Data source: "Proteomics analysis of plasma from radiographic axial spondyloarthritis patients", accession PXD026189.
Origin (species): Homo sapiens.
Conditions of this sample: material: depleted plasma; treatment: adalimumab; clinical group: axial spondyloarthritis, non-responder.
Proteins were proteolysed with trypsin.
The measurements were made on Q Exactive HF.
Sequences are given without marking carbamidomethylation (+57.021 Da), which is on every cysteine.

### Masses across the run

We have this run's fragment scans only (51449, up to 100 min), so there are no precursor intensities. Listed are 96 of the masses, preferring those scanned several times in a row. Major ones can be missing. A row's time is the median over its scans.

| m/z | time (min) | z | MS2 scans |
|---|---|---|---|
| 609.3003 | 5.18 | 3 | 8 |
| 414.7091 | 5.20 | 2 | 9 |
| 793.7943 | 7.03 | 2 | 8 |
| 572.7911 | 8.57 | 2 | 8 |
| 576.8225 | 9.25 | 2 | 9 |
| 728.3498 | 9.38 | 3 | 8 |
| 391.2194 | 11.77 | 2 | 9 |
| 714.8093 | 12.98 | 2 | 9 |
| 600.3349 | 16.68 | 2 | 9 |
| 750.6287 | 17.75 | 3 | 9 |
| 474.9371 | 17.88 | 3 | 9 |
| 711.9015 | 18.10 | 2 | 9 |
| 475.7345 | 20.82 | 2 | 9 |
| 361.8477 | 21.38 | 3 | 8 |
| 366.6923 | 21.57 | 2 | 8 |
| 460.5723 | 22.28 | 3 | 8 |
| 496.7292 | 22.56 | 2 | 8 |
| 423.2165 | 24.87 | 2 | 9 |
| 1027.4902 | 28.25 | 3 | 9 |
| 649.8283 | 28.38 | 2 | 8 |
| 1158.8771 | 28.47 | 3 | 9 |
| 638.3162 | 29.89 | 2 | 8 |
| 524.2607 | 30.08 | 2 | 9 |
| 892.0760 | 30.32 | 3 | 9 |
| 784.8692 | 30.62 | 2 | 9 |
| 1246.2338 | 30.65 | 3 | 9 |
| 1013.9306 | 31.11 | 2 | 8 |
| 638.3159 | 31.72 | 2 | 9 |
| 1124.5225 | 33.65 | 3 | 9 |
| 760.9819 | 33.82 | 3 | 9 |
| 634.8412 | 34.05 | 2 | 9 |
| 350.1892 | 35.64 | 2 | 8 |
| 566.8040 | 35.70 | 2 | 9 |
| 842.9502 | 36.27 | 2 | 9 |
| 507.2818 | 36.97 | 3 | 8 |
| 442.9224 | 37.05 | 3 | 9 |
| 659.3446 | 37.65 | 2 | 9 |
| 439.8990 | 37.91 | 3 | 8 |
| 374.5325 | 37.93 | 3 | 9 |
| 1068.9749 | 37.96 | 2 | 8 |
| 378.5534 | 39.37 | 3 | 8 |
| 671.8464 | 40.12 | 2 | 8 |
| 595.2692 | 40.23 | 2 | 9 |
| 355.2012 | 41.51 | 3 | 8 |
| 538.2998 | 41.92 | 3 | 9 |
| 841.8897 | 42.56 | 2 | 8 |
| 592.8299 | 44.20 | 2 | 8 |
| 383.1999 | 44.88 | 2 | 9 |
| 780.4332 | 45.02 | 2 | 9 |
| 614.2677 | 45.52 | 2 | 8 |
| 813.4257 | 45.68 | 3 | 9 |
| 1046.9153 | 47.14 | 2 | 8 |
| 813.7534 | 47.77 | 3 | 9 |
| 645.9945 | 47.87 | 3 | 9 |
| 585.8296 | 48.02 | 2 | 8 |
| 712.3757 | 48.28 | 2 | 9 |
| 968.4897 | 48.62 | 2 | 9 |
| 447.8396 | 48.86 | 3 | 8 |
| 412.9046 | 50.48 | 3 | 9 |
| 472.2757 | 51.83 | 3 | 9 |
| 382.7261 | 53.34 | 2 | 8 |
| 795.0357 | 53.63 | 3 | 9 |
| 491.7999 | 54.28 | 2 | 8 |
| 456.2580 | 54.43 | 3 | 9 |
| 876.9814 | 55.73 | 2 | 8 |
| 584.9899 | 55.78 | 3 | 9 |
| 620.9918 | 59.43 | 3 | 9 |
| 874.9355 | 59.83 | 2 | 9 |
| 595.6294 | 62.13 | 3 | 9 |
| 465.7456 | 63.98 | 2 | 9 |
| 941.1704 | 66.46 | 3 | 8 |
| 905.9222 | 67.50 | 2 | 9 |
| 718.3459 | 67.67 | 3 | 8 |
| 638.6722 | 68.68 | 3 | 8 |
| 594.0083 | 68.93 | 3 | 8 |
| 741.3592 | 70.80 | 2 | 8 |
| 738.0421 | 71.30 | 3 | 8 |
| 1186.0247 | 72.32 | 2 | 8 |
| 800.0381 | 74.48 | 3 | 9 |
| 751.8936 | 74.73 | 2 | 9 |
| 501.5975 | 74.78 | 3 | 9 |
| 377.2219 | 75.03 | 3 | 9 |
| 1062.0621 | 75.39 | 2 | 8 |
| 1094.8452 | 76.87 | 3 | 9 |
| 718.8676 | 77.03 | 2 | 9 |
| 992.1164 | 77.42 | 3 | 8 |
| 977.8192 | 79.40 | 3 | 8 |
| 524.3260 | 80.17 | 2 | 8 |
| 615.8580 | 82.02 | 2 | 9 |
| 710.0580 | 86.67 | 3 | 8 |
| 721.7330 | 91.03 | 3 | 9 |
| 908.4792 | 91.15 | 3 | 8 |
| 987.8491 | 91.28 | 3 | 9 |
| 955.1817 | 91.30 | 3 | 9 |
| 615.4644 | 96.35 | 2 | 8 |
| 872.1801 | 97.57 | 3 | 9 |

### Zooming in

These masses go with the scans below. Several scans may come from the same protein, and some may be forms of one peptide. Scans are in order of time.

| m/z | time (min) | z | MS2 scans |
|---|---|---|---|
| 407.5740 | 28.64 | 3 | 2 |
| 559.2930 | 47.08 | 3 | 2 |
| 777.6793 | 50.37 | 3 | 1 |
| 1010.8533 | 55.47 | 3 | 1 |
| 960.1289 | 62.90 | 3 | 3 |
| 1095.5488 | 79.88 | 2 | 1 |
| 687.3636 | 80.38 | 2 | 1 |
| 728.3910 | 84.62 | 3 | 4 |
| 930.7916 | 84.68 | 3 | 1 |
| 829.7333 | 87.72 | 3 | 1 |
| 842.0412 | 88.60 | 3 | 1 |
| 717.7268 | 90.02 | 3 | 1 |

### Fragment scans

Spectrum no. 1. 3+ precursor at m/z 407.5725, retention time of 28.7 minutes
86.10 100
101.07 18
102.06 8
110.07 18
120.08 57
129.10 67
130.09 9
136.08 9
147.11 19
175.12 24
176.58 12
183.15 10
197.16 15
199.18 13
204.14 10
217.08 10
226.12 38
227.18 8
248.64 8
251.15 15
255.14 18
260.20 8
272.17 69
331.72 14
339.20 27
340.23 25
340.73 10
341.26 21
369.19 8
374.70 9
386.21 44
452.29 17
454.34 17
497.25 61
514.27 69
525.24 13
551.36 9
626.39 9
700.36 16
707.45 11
Matched peaks:
m/z 147.11: y1
m/z 204.14: y2
m/z 341.26: b3
m/z 454.34: b4
m/z 129.10: y1-H2O
m/z 130.09: y1-NH3
m/z 86.10: immonium L/I
Proposed sequence: KVLLM[+15.9949]GKSGSGK (90%)
Protein: Ras-related GTP-binding protein A (RRAGA, Q7L523) (or a close relative)

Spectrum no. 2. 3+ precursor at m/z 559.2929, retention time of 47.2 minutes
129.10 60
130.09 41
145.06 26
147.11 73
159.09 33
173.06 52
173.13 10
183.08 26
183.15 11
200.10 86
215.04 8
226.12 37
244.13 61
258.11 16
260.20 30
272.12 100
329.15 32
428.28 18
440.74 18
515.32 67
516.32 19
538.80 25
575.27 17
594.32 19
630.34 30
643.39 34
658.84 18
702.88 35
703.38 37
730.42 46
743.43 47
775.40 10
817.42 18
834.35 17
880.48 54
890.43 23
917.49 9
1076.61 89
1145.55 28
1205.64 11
Matched peaks:
m/z 147.11: y1
m/z 260.20: y2
m/z 428.28: y4
m/z 515.32: y5
m/z 630.34: y6
m/z 743.43: y7
m/z 880.48: y8
m/z 440.74: y8++
m/z 1076.61: y10
m/z 538.80: y10++
m/z 1205.64: y11
m/z 702.88: y13++
m/z 173.06: b2
m/z 272.12: b3
m/z 129.10: y1-H2O
m/z 130.09: y1-NH3
m/z 594.32: y11-H2O++
m/z 658.84: y12-NH3++
m/z 145.06: a2
m/z 244.13: a3
m/z 200.10: internal AQ
m/z 258.11: internal QE
m/z 329.15: internal AQE
Proposed sequence: N[+0.9840]GVAQEPVHLDSPAIK (95%)
Protein: Alpha-1B-glycoprotein (A1BG, P04217)

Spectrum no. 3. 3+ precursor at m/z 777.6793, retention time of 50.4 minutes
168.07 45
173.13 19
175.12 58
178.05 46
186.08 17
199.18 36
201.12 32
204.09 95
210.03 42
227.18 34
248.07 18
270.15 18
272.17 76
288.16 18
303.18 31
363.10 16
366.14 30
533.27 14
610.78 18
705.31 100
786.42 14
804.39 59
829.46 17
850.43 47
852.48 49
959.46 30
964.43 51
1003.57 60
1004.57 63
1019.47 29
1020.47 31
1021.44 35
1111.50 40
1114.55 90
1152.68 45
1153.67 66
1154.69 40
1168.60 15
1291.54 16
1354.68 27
Matched peaks:
m/z 175.12: y1
m/z 303.18: y2
m/z 533.27: y4
m/z 705.31: y6
m/z 804.39: y7
m/z 964.43: y8
m/z 1111.50: y9
m/z 959.46: b8
m/z 610.78: b10++
Proposed sequence: QRPEVFSDNM[+15.9949]FCVGDETQR (90%)
Protein: Complement C1r subcomponent-like protein (C1RL, Q9NZP8)

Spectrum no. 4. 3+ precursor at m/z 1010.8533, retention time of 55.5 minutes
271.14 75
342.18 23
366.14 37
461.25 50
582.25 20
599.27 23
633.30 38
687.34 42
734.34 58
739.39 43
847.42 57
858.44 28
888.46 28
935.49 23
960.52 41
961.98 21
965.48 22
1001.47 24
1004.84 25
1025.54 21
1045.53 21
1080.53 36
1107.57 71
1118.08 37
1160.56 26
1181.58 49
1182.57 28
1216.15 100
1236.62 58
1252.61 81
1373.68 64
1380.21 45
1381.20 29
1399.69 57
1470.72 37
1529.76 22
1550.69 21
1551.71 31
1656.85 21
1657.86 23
Matched peaks:
m/z 461.25: y4
m/z 633.30: y6
m/z 734.34: y7
m/z 847.42: y8
m/z 960.52: y9
m/z 1107.57: y10
m/z 1236.62: y11
m/z 1373.68: y12
m/z 687.34: y12++
m/z 935.49: y17++
m/z 1118.08: y20++
m/z 1216.15: y22++
m/z 1380.21: y25++
m/z 271.14: b3
m/z 342.18: b4
m/z 599.27: b6
m/z 1045.53: b10
m/z 1160.56: b11
m/z 1656.85: b16
m/z 961.98: b18++
m/z 1399.69: b26++
m/z 582.25: b6-NH3
m/z 888.46: b17-H2O++
m/z 1004.84: precursor-NH3+++
m/z 1657.86: b16 isotope
Proposed sequence: NGVAQEPVHLDSPAIKHQ[+0.9840]FLLTGDTQGR selected as M+1 (90%)
Protein: Alpha-1B-glycoprotein (A1BG, P04217)

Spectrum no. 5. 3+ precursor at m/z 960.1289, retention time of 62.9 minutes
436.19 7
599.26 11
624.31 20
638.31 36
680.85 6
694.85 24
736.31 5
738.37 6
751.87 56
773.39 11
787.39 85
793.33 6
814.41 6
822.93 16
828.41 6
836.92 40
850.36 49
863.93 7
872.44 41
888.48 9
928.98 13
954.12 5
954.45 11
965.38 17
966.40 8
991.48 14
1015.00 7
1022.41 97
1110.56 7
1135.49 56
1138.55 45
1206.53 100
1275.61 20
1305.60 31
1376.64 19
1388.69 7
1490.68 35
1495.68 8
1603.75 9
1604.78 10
Matched peaks:
m/z 436.19: y3
m/z 599.26: y4
m/z 736.31: y5
m/z 850.36: y7
m/z 965.38: y8
m/z 1022.41: y9
m/z 1135.49: y10
m/z 1206.53: y11
m/z 1305.60: y12
m/z 1376.64: y13
m/z 1490.68: y14
m/z 1603.75: y15
m/z 991.48: b9
m/z 1138.55: b10
m/z 1275.61: b11
m/z 638.31: b11++
m/z 1388.69: b12
m/z 694.85: b12++
m/z 751.87: b13++
m/z 787.39: b14++
m/z 836.92: b15++
m/z 872.44: b16++
m/z 928.98: b17++
m/z 1015.00: b19++
m/z 828.41: b15-NH3++
m/z 863.93: b16-NH3++
m/z 1110.56: a10
m/z 954.12: precursor-H2O+++
m/z 954.45: precursor-NH3+++
Proposed sequence: SSTSPDRIFFHLNAVALGDGGHYTCR (99%)
Protein: Alpha-1B-glycoprotein (A1BG, P04217)

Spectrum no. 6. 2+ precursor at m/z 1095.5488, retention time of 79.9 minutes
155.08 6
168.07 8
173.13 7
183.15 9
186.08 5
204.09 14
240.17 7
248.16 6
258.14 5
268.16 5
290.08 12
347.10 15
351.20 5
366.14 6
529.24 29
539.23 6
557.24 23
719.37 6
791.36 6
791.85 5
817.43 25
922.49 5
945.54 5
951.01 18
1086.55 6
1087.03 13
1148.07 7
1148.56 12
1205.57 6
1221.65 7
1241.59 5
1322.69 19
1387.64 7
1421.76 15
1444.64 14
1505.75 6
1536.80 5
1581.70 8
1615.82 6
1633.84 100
Matched peaks:
m/z 248.16: y2
m/z 719.37: y6
m/z 945.54: y8
m/z 1221.65: y10
m/z 1322.69: y11
m/z 1421.76: y12
m/z 1536.80: y13
m/z 1633.84: y14
m/z 817.43: y14++
m/z 922.49: y16++
m/z 951.01: y17++
m/z 290.08: b2
m/z 347.10: b3
m/z 557.24: b5
m/z 1615.82: y14-H2O
m/z 539.23: b5-H2O
m/z 529.24: a5
m/z 1086.55: precursor-H2O++
m/z 1087.03: precursor-NH3++
m/z 155.08: internal GP
m/z 268.16: internal GPI
Proposed sequence: CEGPIPDVTFELLREGETK (90%)
Protein: Alpha-1B-glycoprotein (A1BG, P04217)

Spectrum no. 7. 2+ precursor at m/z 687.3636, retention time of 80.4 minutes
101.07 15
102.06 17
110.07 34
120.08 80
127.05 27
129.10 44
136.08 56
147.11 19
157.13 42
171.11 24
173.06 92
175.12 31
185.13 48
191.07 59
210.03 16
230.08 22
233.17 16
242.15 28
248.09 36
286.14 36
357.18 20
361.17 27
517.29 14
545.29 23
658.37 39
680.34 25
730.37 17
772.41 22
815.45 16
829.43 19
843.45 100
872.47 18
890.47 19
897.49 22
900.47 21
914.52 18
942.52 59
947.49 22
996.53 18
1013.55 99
Matched peaks:
m/z 191.07: y2
m/z 248.09: y3
m/z 361.17: y4
m/z 829.43: y9
m/z 545.29: b4
m/z 658.37: b5
m/z 772.41: b6
m/z 843.45: b7
m/z 942.52: b8
m/z 1013.55: b9
m/z 173.06: y2-H2O
m/z 230.08: y3-H2O
m/z 996.53: b9-NH3
m/z 233.17: a2
m/z 517.29: a4
m/z 157.13: internal AL-CO
m/z 171.11: internal AV
m/z 185.13: internal AL
m/z 242.15: internal AVA
m/z 286.14: internal LGD
m/z 357.18: internal ALGD
m/z 110.07: immonium H
m/z 120.08: immonium F
Proposed sequence: IFFHLNAVALGDG (99%)
Protein: Alpha-1B-glycoprotein (A1BG, P04217)

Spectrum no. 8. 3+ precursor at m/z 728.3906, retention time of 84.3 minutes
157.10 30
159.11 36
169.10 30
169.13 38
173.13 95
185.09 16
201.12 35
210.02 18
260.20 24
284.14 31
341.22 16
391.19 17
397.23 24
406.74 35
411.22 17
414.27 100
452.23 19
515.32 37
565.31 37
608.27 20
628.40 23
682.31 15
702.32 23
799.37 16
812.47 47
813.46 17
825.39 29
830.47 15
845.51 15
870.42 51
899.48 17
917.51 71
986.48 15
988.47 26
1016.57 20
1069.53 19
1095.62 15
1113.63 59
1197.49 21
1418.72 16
Matched peaks:
m/z 260.20: y2
m/z 159.11: y3++
m/z 414.27: y4
m/z 515.32: y5
m/z 628.40: y6
m/z 917.51: y8
m/z 1016.57: y9
m/z 1113.63: y10
m/z 1418.72: y13
m/z 201.12: b2
m/z 812.47: y7-H2O
m/z 813.46: y7-NH3
m/z 406.74: y7-H2O++
m/z 1095.62: y10-H2O
m/z 173.13: a2
m/z 169.10: internal PA
m/z 397.23: internal PWL
m/z 452.23: internal PAPW
m/z 565.31: internal PAPWL
m/z 702.32: internal PWLSM[+15.9949]A
Proposed sequence: SLPAPWLSM[+15.9949]APVSW[+15.9949]ITPGLK (60%); else SLPAPW[+15.9949]LSMAPVSW[+15.9949]ITPGLK (10%)
The doubt is over which residue is modified.
Protein: Alpha-1B-glycoprotein (A1BG, P04217), if the peptide is right

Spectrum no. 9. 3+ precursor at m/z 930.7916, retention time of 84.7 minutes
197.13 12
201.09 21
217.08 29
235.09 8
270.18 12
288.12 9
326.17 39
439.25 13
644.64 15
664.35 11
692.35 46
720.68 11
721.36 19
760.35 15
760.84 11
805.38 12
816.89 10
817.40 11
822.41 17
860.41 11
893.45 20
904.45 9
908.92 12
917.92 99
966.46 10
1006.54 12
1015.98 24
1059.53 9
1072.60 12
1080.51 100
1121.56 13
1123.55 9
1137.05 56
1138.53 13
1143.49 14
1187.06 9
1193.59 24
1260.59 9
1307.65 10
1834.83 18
Matched peaks:
m/z 235.09: y2
m/z 692.35: b5
m/z 760.35: b12++
m/z 816.89: b13++
m/z 860.41: b14++
m/z 1834.83: b15
m/z 917.92: b15++
m/z 966.46: b16++
m/z 1015.98: b17++
m/z 1080.51: b18++
m/z 1137.05: b19++
m/z 1193.59: b20++
m/z 217.08: y2-H2O
m/z 288.12: y3-H2O
m/z 908.92: b15-H2O++
m/z 197.13: internal VP
m/z 201.09: internal AE
m/z 326.17: internal PVE
m/z 439.25: internal PVEL
Proposed sequence: YRSWVPHTFESELSDPVELLVAES (90%)
Protein: Alpha-1B-glycoprotein (A1BG, P04217)

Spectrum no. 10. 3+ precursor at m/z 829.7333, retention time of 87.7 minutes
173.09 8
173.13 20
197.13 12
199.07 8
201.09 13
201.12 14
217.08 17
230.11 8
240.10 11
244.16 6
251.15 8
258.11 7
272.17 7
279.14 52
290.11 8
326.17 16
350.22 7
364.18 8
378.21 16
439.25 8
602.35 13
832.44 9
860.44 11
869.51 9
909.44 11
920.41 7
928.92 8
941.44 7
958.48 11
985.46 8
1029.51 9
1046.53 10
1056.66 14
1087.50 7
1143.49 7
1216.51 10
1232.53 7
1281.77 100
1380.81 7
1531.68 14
Matched peaks:
m/z 290.11: b2
m/z 1087.50: b9
m/z 1216.51: b10
m/z 1531.68: b13
m/z 928.92: b16++
m/z 985.46: b17++
m/z 217.08: y2-H2O
Proposed sequence: SW[+15.9949]VPHTFESELSDPVELLVAES (40%)
Protein: Alpha-1B-glycoprotein (A1BG, P04217), if the peptide is right

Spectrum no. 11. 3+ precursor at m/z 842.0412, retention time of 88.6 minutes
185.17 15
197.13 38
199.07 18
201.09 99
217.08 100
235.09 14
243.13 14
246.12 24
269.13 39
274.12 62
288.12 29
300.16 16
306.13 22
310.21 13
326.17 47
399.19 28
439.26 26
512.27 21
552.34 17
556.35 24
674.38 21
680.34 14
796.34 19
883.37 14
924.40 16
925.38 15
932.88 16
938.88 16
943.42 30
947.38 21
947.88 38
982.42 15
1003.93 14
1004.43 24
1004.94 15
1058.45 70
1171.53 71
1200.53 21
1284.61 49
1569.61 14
Matched peaks:
m/z 235.09: y2
m/z 306.13: y3
m/z 274.12: b2
m/z 1200.53: b10
m/z 947.38: b16++
m/z 1003.93: b17++
m/z 217.08: y2-H2O
m/z 288.12: y3-H2O
m/z 246.12: a2
m/z 300.16: internal VAE
m/z 399.19: internal SDPV
m/z 947.88: b16++ isotope
m/z 1004.43: b17++ isotope
Proposed sequence: SWVPHTFESELSDPVELLVAES, carrying an iron(III) ion in place of three protons (+52.911 Da) at an undetermined site (40%)
Protein: Alpha-1B-glycoprotein (A1BG, P04217), if the peptide is right

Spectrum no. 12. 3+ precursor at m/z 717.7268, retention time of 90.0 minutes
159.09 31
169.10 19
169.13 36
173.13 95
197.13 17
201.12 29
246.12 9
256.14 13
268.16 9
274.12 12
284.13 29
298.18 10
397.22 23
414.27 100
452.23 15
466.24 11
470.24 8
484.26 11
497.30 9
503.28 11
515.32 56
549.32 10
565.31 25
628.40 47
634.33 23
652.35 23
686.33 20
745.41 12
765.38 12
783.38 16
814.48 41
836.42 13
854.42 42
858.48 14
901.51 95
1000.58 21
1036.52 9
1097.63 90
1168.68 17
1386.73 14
Matched peaks:
m/z 414.27: y4
m/z 515.32: y5
m/z 628.40: y6
m/z 814.48: y7
m/z 901.51: y8
m/z 1000.58: y9
m/z 1097.63: y10
m/z 549.32: y10++
m/z 1168.68: y11
m/z 1386.73: y13
m/z 201.12: b2
m/z 298.18: b3
m/z 652.35: b6
m/z 497.30: y5-H2O
m/z 634.33: b6-H2O
m/z 1036.52: b10-H2O
m/z 173.13: a2
m/z 169.10: internal PA
m/z 169.13: internal PV-CO
m/z 197.13: internal PV
m/z 246.12: internal SW-CO
m/z 268.16: internal APV
m/z 274.12: internal SW
m/z 397.22: internal PWL
m/z 452.23: internal PAPW
m/z 470.24: internal PVSW
m/z 565.31: internal PAPWL
m/z 686.33: internal PWLSMA
m/z 159.09: immonium W
Proposed sequence: SLPAPWLSMAPVSWITPGLK (99%)
Protein: Alpha-1B-glycoprotein (A1BG, P04217)

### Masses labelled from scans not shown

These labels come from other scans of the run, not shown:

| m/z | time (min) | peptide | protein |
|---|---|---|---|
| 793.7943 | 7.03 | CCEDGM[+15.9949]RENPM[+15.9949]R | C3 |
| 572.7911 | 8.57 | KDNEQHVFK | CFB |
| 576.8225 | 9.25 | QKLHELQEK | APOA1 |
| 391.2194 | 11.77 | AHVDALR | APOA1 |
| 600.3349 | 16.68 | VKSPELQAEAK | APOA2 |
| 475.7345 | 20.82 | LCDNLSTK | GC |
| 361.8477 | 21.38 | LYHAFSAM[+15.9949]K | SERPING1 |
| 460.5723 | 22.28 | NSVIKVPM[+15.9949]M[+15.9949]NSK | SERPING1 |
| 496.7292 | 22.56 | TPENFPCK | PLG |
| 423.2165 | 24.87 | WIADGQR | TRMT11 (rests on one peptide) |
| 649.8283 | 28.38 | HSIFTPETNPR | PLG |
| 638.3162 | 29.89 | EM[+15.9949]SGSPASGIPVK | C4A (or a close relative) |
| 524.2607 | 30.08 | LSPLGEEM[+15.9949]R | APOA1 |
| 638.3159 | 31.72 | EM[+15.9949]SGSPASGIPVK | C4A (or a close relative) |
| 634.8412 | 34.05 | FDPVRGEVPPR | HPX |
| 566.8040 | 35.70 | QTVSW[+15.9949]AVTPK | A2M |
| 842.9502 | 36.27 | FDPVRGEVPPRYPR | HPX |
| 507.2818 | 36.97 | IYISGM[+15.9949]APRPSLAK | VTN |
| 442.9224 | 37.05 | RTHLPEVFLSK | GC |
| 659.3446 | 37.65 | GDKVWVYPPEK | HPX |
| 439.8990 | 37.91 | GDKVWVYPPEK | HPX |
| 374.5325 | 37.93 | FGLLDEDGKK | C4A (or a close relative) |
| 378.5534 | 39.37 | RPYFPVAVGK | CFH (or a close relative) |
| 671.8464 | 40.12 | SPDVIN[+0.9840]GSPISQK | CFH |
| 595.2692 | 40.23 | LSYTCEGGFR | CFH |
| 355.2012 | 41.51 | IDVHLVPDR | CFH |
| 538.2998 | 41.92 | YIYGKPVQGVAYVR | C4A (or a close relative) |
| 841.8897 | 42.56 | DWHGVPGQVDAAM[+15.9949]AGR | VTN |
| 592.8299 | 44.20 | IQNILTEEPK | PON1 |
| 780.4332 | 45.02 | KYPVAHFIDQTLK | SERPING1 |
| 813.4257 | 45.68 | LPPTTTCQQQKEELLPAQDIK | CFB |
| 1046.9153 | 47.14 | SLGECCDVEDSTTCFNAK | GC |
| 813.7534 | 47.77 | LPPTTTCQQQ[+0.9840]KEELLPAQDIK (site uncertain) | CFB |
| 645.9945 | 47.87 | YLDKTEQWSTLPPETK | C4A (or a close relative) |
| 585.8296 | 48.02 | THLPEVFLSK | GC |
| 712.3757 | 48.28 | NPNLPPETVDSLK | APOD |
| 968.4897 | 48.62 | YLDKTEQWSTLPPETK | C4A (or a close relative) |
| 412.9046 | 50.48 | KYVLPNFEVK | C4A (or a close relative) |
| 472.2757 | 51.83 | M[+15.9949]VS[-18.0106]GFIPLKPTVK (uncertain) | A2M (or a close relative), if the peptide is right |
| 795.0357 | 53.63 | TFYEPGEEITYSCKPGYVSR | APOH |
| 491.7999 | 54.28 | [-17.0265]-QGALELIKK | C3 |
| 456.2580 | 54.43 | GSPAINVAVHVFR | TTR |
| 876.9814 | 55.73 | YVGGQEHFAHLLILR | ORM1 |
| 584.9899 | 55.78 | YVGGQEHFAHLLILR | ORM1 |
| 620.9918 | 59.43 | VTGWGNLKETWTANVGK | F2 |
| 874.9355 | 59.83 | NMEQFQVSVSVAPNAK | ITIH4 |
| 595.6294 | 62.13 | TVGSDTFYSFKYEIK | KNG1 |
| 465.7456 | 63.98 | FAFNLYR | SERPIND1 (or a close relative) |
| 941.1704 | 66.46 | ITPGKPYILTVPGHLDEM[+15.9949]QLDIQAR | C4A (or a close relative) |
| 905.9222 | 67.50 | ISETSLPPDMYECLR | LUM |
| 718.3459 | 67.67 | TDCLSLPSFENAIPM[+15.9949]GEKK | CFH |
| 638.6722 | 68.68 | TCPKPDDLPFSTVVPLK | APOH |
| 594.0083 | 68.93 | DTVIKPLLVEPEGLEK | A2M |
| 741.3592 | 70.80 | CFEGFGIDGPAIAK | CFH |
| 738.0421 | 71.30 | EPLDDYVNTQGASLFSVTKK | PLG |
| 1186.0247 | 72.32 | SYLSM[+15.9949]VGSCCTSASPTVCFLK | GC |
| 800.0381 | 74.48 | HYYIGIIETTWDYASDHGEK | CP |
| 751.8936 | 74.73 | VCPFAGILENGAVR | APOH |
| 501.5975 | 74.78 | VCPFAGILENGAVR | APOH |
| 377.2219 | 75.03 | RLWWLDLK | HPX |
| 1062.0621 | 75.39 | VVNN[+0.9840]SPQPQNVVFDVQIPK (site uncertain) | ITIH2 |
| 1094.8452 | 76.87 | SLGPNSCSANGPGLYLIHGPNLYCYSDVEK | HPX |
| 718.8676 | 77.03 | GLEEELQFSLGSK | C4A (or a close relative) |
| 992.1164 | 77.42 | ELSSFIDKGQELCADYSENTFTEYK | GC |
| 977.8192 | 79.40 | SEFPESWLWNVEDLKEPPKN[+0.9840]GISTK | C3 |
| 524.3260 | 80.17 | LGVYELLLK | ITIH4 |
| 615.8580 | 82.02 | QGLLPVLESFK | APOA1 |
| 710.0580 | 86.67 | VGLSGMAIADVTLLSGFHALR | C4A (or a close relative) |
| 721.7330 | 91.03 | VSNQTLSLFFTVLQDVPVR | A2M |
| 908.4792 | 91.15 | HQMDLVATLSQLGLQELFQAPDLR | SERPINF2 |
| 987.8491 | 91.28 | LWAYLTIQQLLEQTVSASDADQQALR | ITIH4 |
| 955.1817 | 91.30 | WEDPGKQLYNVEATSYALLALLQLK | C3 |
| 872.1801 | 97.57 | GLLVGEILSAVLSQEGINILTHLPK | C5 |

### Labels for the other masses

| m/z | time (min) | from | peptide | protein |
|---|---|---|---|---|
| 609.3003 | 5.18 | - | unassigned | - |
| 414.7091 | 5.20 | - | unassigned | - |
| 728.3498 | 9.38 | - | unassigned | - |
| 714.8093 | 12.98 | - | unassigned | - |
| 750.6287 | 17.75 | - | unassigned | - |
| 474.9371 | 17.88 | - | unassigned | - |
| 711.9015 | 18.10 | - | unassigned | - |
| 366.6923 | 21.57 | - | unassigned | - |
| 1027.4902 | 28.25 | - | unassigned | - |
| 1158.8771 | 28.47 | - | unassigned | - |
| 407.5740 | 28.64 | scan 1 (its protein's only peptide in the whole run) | KVLLM[+15.9949]GKSGSGK | RRAGA (or a close relative) (rests on one peptide) |
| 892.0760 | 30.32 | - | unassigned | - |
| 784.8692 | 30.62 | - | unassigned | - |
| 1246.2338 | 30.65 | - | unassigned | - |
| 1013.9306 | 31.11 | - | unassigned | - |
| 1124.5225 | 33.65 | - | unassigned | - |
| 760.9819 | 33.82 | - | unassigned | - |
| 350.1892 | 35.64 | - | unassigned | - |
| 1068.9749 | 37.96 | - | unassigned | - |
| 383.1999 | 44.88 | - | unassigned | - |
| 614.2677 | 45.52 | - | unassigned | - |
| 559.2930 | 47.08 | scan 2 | N[+0.9840]GVAQEPVHLDSPAIK | A1BG |
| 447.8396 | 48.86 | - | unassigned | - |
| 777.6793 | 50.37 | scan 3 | QRPEVFSDNM[+15.9949]FCVGDETQR | C1RL |
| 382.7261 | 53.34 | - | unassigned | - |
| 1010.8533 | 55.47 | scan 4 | NGVAQEPVHLDSPAIKHQ[+0.9840]FLLTGDTQGR selected as M+1 | A1BG |
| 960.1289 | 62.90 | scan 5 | SSTSPDRIFFHLNAVALGDGGHYTCR | A1BG |
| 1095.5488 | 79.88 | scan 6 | CEGPIPDVTFELLREGETK | A1BG |
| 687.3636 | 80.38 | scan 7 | IFFHLNAVALGDG | A1BG |
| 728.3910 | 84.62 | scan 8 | SLPAPWLSM[+15.9949]APVSW[+15.9949]ITPGLK (uncertain) | A1BG, if the peptide is right |
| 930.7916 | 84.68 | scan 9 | YRSWVPHTFESELSDPVELLVAES | A1BG |
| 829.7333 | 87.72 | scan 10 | SW[+15.9949]VPHTFESELSDPVELLVAES (only a guess) | A1BG, if the peptide is right |
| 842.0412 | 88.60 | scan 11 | SWVPHTFESELSDPVELLVAES and an iron(III) ion in place of three protons (+52.911 Da), position not fixed by the fragments (only a guess) | A1BG, if the peptide is right |
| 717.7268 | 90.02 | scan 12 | SLPAPWLSMAPVSWITPGLK | A1BG |
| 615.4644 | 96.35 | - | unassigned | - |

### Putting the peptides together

- Scans 2, 4, 5, 6, 7, 9 and 12: 7 peptides of Alpha-1B-glycoprotein (A1BG, P04217). These scans cover residues 63-90, 115-134, 255-280, 423-441 and 472-495 of its 495 residues. Scans 8, 10 and 11 may belong here too.